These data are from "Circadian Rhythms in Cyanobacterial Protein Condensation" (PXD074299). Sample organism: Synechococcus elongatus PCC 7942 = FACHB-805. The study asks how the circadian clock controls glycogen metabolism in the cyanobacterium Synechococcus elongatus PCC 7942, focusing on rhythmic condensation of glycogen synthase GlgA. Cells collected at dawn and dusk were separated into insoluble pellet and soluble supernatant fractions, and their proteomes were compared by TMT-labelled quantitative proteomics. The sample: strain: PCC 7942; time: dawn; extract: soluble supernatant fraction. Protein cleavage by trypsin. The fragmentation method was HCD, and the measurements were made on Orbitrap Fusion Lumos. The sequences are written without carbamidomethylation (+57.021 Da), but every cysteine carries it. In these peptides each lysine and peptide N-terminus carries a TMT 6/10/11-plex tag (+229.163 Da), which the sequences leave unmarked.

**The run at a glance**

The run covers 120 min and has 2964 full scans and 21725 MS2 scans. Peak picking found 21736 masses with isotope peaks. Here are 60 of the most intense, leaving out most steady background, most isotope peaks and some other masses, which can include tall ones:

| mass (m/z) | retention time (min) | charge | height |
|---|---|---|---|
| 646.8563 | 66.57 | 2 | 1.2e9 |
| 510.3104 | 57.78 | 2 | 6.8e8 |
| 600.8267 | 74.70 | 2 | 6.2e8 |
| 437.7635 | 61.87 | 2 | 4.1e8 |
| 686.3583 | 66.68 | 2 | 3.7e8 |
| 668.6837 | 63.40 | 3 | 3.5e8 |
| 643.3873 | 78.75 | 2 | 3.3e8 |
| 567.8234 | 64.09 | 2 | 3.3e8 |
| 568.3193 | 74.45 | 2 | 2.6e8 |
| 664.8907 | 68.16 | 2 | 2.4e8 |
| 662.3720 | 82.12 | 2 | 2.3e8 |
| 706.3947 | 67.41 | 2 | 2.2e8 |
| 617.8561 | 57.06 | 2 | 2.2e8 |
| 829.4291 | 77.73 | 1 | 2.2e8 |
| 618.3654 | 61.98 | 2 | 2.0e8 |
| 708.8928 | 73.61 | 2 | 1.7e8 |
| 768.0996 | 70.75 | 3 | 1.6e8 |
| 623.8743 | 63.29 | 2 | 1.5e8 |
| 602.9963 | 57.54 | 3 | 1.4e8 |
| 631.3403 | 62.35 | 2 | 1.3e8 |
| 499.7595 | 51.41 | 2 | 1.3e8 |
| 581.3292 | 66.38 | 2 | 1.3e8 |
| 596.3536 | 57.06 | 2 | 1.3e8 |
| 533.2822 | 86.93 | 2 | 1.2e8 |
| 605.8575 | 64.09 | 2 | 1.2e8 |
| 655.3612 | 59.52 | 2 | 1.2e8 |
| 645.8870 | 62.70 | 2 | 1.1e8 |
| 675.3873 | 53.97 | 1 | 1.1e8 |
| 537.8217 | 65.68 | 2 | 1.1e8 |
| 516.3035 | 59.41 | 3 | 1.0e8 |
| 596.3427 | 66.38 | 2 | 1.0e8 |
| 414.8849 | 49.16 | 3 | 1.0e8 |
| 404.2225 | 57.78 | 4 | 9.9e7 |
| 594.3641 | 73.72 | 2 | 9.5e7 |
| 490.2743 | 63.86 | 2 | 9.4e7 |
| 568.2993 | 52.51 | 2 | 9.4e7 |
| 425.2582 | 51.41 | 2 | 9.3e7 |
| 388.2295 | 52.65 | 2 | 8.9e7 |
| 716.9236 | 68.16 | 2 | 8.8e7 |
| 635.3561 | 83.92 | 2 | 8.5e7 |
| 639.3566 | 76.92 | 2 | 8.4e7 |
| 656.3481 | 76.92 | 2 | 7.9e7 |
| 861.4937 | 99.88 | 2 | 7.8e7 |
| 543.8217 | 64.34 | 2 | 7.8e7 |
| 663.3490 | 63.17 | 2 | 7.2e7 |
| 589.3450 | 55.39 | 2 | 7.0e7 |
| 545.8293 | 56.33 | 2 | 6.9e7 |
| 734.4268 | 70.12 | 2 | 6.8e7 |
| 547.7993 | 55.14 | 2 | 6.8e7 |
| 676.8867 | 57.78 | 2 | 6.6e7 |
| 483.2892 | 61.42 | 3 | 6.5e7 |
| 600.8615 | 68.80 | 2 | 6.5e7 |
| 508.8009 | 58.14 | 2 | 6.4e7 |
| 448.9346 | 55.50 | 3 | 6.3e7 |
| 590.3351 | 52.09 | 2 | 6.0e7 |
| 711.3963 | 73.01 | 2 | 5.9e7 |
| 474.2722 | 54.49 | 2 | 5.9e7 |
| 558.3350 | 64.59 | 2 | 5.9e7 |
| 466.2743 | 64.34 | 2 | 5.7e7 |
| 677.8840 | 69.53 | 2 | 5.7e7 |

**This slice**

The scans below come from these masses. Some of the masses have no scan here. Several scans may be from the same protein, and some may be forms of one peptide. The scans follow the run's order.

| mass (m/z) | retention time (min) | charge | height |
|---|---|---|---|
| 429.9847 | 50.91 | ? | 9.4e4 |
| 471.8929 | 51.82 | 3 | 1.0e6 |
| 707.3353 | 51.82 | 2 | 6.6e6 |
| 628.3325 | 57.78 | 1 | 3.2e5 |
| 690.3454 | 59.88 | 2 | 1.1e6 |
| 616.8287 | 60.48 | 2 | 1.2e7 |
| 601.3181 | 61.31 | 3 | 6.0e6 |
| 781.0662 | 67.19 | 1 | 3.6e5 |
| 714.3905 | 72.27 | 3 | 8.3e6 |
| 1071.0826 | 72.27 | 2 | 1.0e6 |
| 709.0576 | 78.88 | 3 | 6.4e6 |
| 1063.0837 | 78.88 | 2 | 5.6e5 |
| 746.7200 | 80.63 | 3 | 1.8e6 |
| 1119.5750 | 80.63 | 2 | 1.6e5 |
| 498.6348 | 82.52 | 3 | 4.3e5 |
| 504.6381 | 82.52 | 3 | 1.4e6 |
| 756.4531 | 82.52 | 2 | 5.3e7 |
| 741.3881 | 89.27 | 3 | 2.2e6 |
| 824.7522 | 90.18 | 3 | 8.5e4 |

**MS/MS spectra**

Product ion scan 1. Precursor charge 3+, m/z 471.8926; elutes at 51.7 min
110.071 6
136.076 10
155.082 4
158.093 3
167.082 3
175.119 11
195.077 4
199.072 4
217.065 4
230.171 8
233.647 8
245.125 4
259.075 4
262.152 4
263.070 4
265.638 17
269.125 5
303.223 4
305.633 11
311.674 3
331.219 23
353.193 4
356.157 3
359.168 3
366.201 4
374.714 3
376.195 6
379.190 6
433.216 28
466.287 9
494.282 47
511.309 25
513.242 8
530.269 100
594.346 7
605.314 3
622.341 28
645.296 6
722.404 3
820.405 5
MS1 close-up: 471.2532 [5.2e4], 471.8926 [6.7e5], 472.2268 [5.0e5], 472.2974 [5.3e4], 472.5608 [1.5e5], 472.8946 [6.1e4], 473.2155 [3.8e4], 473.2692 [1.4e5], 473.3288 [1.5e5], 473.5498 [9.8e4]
Interpreted peaks: 530.269 -> y(5), 494.282 -> b(2), 433.216 -> y(4), 622.341 -> b(3), 331.219 -> b(1), 265.638 -> y(5)^2, 175.119 -> y(1), 136.076 -> Y immonium, 466.287 -> a(2), 230.171 -> cleaved tag, 513.242 -> y(5)-NH3, 594.346 -> a(3), 376.195 -> y(3), 645.296 -> y(6), 820.405 -> b(5)-CH4SO, 269.125 -> internal PGN, 303.223 -> a(1), 262.152 -> y(2), 263.070 -> internal M(+15.99)D, 245.125 -> y(2)-NH3, 155.082 -> internal PG, 605.314 -> b(3)-NH3, 356.157 -> internal PGNS, 158.093 -> y(1)-NH3, 359.168 -> y(3)-NH3
Peptide candidates:
1. TYQM(+15.99)DPGNSR - 99%
From: Delta-aminolevulinic acid dehydratase (hemB, P43087)

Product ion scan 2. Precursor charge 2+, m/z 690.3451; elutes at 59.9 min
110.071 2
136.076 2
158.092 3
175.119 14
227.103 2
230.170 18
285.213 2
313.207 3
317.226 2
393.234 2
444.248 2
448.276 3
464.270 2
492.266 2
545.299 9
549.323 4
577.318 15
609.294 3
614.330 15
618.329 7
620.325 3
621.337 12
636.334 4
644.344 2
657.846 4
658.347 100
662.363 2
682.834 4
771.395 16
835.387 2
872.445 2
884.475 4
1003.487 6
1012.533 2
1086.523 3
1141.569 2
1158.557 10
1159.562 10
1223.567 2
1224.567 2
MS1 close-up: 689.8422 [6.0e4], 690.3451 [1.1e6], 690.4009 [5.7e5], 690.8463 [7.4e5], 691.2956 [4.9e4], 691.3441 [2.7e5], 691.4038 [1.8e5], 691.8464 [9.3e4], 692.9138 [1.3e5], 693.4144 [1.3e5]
Interpreted peaks: 658.347 -> precursor-CH4SO^2, 230.170 -> cleaved tag, 771.395 -> y(6), 175.119 -> y(1), 545.299 -> y(4), 1003.487 -> y(8), 884.475 -> b(6)-CH4SO, 609.294 -> b(3), 158.092 -> y(1)-NH3, 872.445 -> y(7), 835.387 -> b(5), 444.248 -> b(2)-CH4SO, 1141.569 -> b(8)-CH4SO, 1012.533 -> b(7)-CH4SO
Peptide candidates:
1. M(+15.99)MTPELQER - 95%
From: Glutaredoxin (Synpcc7942_1145, Q31P44)

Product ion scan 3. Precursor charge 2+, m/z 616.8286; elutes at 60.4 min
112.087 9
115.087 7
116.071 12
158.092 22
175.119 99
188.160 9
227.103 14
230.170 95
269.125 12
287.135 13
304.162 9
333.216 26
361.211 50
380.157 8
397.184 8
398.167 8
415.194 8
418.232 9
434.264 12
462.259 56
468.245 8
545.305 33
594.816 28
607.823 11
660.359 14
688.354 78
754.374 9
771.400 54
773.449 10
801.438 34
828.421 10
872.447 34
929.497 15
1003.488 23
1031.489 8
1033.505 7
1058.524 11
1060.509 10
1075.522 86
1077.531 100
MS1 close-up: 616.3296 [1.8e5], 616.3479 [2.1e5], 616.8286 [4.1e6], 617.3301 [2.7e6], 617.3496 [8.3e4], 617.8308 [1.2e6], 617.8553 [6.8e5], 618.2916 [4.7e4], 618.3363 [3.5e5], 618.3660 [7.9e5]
Against scan 2, the neutral mass is about 147.03 Da lighter. Shared peaks include scan 2's y(1), y(4), y(6) and y(7). Shifted by that mass: scan 2's b(3) to 462.259 (b(2) here), b(5) to 688.354 (b(4) here).
Interpreted peaks: 175.119 -> y(1), 230.170 -> cleaved tag, 688.354 -> b(4), 462.259 -> b(2), 771.400 -> y(6), 361.211 -> b(1), 801.438 -> b(5), 872.447 -> y(7), 545.305 -> y(4), 333.216 -> a(1), 158.092 -> y(1)-NH3, 929.497 -> b(6), 227.103 -> internal PE, 660.359 -> a(4), 287.135 -> y(2)-NH3, 434.264 -> a(2), 607.823 -> precursor-H2O^2, 773.449 -> a(5), 754.374 -> y(6)-NH3, 112.087 -> R-NH3 immonium, 304.162 -> y(2), 415.194 -> y(3)-NH3, 468.245 -> internal PELQ
Peptide candidates:
1. MTPELQER - 99%
From: Glutaredoxin (Synpcc7942_1145, Q31P44)

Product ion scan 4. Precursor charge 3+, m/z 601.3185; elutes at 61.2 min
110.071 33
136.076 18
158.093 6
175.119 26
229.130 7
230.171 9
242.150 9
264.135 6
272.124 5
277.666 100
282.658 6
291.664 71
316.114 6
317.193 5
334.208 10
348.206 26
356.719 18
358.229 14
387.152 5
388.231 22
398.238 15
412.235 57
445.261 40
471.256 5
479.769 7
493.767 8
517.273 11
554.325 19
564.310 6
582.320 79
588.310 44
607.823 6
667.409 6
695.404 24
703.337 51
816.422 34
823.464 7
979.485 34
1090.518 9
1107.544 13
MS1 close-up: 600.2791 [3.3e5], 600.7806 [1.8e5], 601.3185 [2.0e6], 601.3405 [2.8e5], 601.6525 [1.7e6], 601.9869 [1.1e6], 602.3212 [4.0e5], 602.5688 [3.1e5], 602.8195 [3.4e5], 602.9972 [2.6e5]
Interpreted peaks: 582.320 -> b(3), 291.664 -> b(3)^2, 412.235 -> b(5)^2, 703.337 -> y(7), 588.310 -> y(6), 445.261 -> b(2), 816.422 -> y(8), 979.485 -> y(9), 110.071 -> H immonium, 348.206 -> b(4)^2, 175.119 -> y(1), 695.404 -> b(4), 388.231 -> y(4), 554.325 -> a(3), 136.076 -> Y immonium, 358.229 -> b(1), 1107.544 -> y(10), 517.273 -> y(5), 1090.518 -> y(10)-NH3, 230.171 -> cleaved tag, 242.150 -> internal LQ, 493.767 -> b(6)^2, 823.464 -> b(5), 229.130 -> y(2)-NH3, 607.823 -> b(8)^2, 282.658 -> b(3)-H2O^2, 564.310 -> b(3)-H2O, 158.093 -> y(1)-NH3, 316.114 -> internal DAE, 667.409 -> a(4), 272.124 -> internal AEA, 317.193 -> y(3), 387.152 -> internal DAEA
Peptide candidates:
1. QSHLQYLDAEAAAR - 99%
From: Probable phosphoketolase (Synpcc7942_2080, Q31LF9)

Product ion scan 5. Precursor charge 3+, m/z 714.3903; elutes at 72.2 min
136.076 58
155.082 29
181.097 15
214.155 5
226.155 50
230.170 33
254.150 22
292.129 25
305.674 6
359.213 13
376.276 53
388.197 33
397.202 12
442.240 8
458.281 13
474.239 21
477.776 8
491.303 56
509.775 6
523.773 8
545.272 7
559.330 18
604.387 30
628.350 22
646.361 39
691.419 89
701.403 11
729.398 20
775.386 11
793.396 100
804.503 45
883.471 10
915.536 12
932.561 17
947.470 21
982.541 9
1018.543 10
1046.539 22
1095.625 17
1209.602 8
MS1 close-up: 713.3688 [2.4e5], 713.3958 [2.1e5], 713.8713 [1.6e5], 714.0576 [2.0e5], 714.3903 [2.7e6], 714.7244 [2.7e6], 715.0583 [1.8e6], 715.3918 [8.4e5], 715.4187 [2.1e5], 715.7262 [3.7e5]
Interpreted peaks: 793.396 -> b(5), 691.419 -> y(4), 136.076 -> Y immonium, 491.303 -> y(2), 376.276 -> y(1), 804.503 -> y(5), 646.361 -> b(4), 230.170 -> cleaved tag, 604.387 -> y(3), 155.082 -> internal PG, 292.129 -> internal YQ, 628.350 -> b(4)-H2O, 254.150 -> internal PGV, 1046.539 -> b(8), 947.470 -> b(7), 729.398 -> b(5)-CH4SO, 559.330 -> b(3), 1095.625 -> y(7), 932.561 -> y(6), 458.281 -> b(2), 359.213 -> b(1), 915.536 -> y(6)-NH3, 775.386 -> b(5)-H2O, 883.471 -> y(14)-NH3^2, 1018.543 -> a(8), 982.541 -> b(8)-CH4SO, 1209.602 -> b(9), 545.272 -> internal PGVYQ
Peptide candidates:
1. EVTSM(+15.99)PGVYQLSIDK - 99%
From: Delta-aminolevulinic acid dehydratase (hemB, P43087)

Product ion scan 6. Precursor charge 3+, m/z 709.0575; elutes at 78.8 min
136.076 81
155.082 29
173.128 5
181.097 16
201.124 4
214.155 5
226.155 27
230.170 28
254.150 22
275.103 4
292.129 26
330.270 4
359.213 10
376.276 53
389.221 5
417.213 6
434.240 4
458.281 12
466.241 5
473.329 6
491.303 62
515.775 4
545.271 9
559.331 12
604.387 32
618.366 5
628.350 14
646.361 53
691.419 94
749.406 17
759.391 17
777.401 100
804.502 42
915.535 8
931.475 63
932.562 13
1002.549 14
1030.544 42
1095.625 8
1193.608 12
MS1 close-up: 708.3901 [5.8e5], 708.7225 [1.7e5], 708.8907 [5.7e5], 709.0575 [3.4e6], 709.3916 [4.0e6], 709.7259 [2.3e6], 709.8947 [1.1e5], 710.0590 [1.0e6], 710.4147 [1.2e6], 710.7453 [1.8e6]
Relative to scan 5, the neutral mass is about 16.00 Da lighter. Recurring here: that scan's b(4), y(1), y(2), y(3), y(4), y(5), y(6) and y(7). Moved by the same mass: scan 5's b(5) to 777.401, b(7) to 931.475, b(8) to 1030.544, b(9) to 1193.608.
Interpreted peaks: 777.401 -> b(5), 691.419 -> y(4), 136.076 -> Y immonium, 931.475 -> b(7), 491.303 -> y(2), 376.276 -> y(1), 646.361 -> b(4), 1030.544 -> b(8), 804.502 -> y(5), 604.387 -> y(3), 155.082 -> internal PG, 230.170 -> cleaved tag, 292.129 -> internal YQ, 254.150 -> internal PGV, 749.406 -> a(5), 759.391 -> b(5)-H2O, 1002.549 -> a(8), 628.350 -> b(4)-H2O, 932.562 -> y(6), 1193.608 -> b(9), 458.281 -> b(2), 559.331 -> b(3), 359.213 -> b(1), 545.271 -> internal PGVYQ, 915.535 -> y(6)-NH3, 1095.625 -> y(7), 417.213 -> internal PGVY, 173.128 -> internal VT-CO, 618.366 -> a(4), 201.124 -> internal VT
Peptide candidates:
1. EVTSMPGVYQLSIDK - 99%
From: Delta-aminolevulinic acid dehydratase (hemB, P43087)

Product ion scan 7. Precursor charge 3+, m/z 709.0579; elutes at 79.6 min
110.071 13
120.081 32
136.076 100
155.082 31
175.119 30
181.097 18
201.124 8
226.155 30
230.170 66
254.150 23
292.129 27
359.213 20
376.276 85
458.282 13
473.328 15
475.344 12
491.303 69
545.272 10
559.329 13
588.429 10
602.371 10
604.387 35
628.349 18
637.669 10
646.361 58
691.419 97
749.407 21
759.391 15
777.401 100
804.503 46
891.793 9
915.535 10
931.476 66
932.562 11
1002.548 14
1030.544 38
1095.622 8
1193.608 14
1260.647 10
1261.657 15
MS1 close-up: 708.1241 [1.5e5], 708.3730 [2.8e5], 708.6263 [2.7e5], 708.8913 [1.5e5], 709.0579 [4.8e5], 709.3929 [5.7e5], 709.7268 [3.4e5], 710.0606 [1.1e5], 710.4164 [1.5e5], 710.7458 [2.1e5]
The same precursor as scan 6. Shared peaks include that scan's b(9), y(1), y(2), y(3), y(4), y(5), y(6) and y(7).
Interpreted peaks: 777.401 -> b(5), 136.076 -> Y immonium, 691.419 -> y(4), 376.276 -> y(1), 491.303 -> y(2), 230.170 -> cleaved tag, 931.476 -> b(7), 646.361 -> b(4), 804.503 -> y(5), 1030.544 -> b(8), 604.387 -> y(3), 155.082 -> internal PG, 292.129 -> internal YQ, 254.150 -> internal PGV, 749.407 -> a(5), 359.213 -> b(1), 628.349 -> b(4)-H2O, 759.391 -> b(5)-H2O, 1193.608 -> b(9), 1002.548 -> a(8), 458.282 -> b(2), 559.329 -> b(3), 932.562 -> y(6), 545.272 -> internal PGVYQ, 915.535 -> y(6)-NH3, 1095.622 -> y(7), 201.124 -> internal VT
Peptide candidates:
1. EVTSMPGVYQLSIDK - 99%
From: Delta-aminolevulinic acid dehydratase (hemB, P43087)

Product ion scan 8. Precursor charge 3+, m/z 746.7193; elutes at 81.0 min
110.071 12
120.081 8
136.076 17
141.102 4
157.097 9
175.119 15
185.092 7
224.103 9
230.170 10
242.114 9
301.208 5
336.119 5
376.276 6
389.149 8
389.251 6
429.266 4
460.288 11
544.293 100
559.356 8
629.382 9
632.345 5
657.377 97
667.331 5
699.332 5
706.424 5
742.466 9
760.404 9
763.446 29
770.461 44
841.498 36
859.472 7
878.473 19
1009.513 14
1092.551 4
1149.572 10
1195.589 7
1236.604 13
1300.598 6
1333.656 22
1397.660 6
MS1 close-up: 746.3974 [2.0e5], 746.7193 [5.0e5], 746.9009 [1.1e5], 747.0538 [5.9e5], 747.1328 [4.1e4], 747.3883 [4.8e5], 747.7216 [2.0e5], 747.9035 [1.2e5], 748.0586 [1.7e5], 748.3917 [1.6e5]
Interpreted peaks: 544.293 -> b(4), 657.377 -> b(5), 770.461 -> b(6), 841.498 -> b(7), 763.446 -> y(7), 1333.656 -> y(13)-CH4SO, 878.473 -> y(8), 175.119 -> y(1), 1009.513 -> y(9), 1236.604 -> y(12)-CH4SO, 460.288 -> y(4), 1149.572 -> y(11)-CH4SO, 230.170 -> cleaved tag, 157.097 -> internal PS-CO, 242.114 -> internal PSG, 629.382 -> a(5), 224.103 -> internal PSG-H2O, 742.466 -> a(6), 389.149 -> internal PSGM(+15.99), 120.081 -> F immonium, 559.356 -> y(5), 185.092 -> internal PS, 389.251 -> y(3), 1300.598 -> y(12), 1397.660 -> y(13), 699.332 -> y(13)^2, 667.331 -> y(13)-CH4SO^2, 706.424 -> y(6), 301.208 -> b(1), 429.266 -> b(3), 1092.551 -> y(10)-CH4SO
Peptide candidates:
1. AGADIIAPSGM(+15.99)MDGFVATIR - 95%
From: Delta-aminolevulinic acid dehydratase (hemB, P43087)

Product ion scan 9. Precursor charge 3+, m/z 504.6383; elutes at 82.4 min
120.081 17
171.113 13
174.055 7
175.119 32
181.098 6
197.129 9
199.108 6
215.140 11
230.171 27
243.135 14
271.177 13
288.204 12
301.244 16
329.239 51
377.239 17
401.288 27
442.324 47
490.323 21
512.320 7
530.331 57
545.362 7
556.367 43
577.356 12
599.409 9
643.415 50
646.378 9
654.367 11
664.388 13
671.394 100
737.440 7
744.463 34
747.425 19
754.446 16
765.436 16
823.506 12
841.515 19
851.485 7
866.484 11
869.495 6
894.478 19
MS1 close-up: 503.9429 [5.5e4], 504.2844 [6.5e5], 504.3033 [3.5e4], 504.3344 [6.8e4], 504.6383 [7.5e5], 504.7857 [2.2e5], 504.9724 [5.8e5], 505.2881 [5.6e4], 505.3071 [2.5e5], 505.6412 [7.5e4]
Interpreted peaks: 671.394 -> b(4), 530.331 -> y(4), 329.239 -> b(1), 643.415 -> y(5), 442.324 -> b(2), 556.367 -> b(3), 744.463 -> y(6), 175.119 -> y(1), 230.171 -> cleaved tag, 401.288 -> y(3), 841.515 -> y(7), 301.244 -> a(1), 243.135 -> internal LE, 271.177 -> y(2)-NH3, 171.113 -> internal PT-CO, 823.506 -> y(7)-H2O, 288.204 -> y(2), 215.140 -> internal TL, 654.367 -> b(4)-NH3, 197.129 -> internal TL-H2O, 512.320 -> y(4)-H2O, 851.485 -> b(6)-H2O, 181.098 -> internal PT-H2O, 869.495 -> b(6), 199.108 -> internal PT
Peptide candidates:
1. VLNDPTLELLR - 99%
From: Delta-aminolevulinic acid dehydratase (hemB, P43087)

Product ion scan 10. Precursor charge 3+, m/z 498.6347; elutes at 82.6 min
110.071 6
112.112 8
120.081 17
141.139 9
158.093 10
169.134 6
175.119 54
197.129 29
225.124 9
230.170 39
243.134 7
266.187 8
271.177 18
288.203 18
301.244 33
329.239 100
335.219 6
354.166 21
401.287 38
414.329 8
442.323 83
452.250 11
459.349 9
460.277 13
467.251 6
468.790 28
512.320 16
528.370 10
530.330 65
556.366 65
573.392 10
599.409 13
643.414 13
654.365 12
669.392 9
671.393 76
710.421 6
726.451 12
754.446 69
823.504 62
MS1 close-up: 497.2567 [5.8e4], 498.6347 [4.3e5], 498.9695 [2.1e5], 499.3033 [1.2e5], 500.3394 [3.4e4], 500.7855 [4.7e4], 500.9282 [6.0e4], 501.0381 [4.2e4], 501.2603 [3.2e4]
Compared with scan 9, this peptide measures about 18.01 Da lighter. The peaks in common include that scan's b(2), b(3), b(4), y(1), y(2), y(3), y(4) and y(5). Moved by the same mass: that scan's y(6) to 726.451, y(7) to 823.504.
Interpreted peaks: 329.239 -> b(1), 442.323 -> b(2), 671.393 -> b(4), 556.366 -> b(3), 530.330 -> y(4), 823.504 -> y(7), 175.119 -> y(1), 230.170 -> cleaved tag, 401.287 -> y(3), 301.244 -> a(1), 197.129 -> internal T(-18.01)L, 271.177 -> y(2)-NH3, 288.203 -> y(2), 512.320 -> y(4)-H2O, 643.414 -> y(5), 654.365 -> b(4)-NH3, 726.451 -> y(6), 158.093 -> y(1)-NH3, 528.370 -> a(3), 225.124 -> internal LE-H2O, 414.329 -> a(2), 243.134 -> internal LE, 169.134 -> internal T(-18.01)L-CO
Peptide candidates:
1. VLNDPT(-18.01)LELLR - 90%
From: Delta-aminolevulinic acid dehydratase (hemB, P43087)

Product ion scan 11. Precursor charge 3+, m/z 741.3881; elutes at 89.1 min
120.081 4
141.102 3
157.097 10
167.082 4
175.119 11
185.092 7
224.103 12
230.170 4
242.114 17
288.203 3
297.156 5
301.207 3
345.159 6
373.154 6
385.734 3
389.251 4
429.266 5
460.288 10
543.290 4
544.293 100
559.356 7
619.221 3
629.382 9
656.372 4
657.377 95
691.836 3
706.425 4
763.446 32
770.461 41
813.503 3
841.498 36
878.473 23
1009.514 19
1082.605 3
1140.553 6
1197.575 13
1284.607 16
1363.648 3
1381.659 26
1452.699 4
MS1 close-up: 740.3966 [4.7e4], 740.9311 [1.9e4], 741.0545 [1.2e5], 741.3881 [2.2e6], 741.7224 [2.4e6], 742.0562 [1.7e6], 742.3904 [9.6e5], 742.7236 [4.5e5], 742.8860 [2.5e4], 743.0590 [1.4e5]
Against scan 8, this peptide measures about 15.99 Da lighter. Shared peaks include scan 8's y(1), y(3), y(4), y(5), y(6), y(7), y(8) and y(9). Moved by the same mass: scan 8's y(12) to 1284.607, y(13) to 1381.659.
Interpreted peaks: 544.293 -> b(4), 657.377 -> b(5), 770.461 -> b(6), 841.498 -> b(7), 763.446 -> y(7), 1381.659 -> y(13), 878.473 -> y(8), 1009.514 -> y(9), 242.114 -> internal PSG, 1284.607 -> y(12), 1197.575 -> y(11), 224.103 -> internal PSG-H2O, 175.119 -> y(1), 157.097 -> internal PS-CO, 460.288 -> y(4), 629.382 -> a(5), 559.356 -> y(5), 185.092 -> internal PS, 373.154 -> internal PSGM, 1140.553 -> y(10), 429.266 -> b(3), 167.082 -> internal PS-H2O, 230.170 -> cleaved tag, 1452.699 -> y(14), 120.081 -> F immonium, 389.251 -> y(3), 706.425 -> y(6), 813.503 -> a(7), 1363.648 -> y(13)-H2O, 619.221 -> internal PSGMMD, 1082.605 -> b(10), 301.207 -> b(1), 288.203 -> y(2)
Peptide candidates:
1. AGADIIAPSGMMDGFVATIR - 99%
From: Delta-aminolevulinic acid dehydratase (hemB, P43087)

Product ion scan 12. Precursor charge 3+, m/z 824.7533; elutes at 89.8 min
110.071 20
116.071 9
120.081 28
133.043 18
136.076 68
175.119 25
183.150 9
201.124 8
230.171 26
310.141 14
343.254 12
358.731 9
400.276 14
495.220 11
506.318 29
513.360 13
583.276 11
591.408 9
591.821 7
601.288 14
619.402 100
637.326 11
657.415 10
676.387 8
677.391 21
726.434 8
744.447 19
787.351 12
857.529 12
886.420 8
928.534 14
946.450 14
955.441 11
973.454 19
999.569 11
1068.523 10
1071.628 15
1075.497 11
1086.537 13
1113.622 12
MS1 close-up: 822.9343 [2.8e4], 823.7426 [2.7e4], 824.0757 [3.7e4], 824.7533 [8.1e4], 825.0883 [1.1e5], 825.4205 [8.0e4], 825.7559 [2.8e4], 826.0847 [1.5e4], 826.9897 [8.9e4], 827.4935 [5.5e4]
Interpreted peaks: 619.402 -> b(3), 136.076 -> Y immonium, 506.318 -> b(2), 230.171 -> cleaved tag, 175.119 -> y(1), 110.071 -> H immonium, 973.454 -> y(8), 133.043 -> C(cam) immonium, 928.534 -> b(6), 310.141 -> internal PPD, 601.288 -> y(4), 1086.537 -> y(9), 787.351 -> y(6), 1113.622 -> b(8), 343.254 -> b(1), 955.441 -> y(8)-H2O, 495.220 -> internal PPDAN, 999.569 -> b(7), 583.276 -> y(4)-H2O, 1068.523 -> y(9)-H2O, 591.408 -> a(3), 886.420 -> y(7), 201.124 -> internal LS
Peptide candidates:
1. IYLPPDANCLLSVADH(+15.99)CLR - 40%
From: Probable phosphoketolase (Synpcc7942_2080, Q31LF9), if the peptide is right

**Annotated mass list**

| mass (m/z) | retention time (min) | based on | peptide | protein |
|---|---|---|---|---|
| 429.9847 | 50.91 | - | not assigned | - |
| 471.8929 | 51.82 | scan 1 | TYQM(+15.99)DPGNSR | hemB |
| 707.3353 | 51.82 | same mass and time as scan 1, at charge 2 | TYQM(+15.99)DPGNSR | hemB |
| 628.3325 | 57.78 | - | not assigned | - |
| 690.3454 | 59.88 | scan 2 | M(+15.99)MTPELQER | Glutaredoxin (Q31P44) |
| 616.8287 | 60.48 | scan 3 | MTPELQER | Glutaredoxin (Q31P44) |
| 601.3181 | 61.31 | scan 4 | QSHLQYLDAEAAAR | Synpcc7942_2080 |
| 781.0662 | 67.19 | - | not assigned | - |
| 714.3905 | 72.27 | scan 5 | EVTSM(+15.99)PGVYQLSIDK | hemB |
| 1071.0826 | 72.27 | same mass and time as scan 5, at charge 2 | EVTSM(+15.99)PGVYQLSIDK | hemB |
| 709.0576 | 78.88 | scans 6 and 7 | EVTSMPGVYQLSIDK | hemB |
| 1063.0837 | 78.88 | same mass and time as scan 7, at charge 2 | EVTSMPGVYQLSIDK | hemB |
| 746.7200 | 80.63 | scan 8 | AGADIIAPSGM(+15.99)MDGFVATIR | hemB |
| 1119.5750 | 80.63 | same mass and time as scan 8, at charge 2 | AGADIIAPSGM(+15.99)MDGFVATIR | hemB |
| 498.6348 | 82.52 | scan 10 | VLNDPT(-18.01)LELLR | hemB |
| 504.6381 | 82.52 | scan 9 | VLNDPTLELLR | hemB |
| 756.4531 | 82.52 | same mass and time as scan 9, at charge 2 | VLNDPTLELLR | hemB |
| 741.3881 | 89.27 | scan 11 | AGADIIAPSGMMDGFVATIR | hemB |
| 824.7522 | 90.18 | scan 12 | IYLPPDANCLLSVADH(+15.99)CLR (only a guess) | Synpcc7942_2080, if the peptide is right |

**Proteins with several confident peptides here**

- Scans 1, 5, 6, 7, 8, 9, 10 and 11: 4 peptides of Delta-aminolevulinic acid dehydratase (hemB, P43087). These scans cover residues 45-59, 141-151, 160-179 and 222-231 of its 326 residues.
- Scans 2 and 3: 2 peptides of Glutaredoxin (Synpcc7942_1145, Q31P44). These scans cover residues 1-9 of its 108 residues.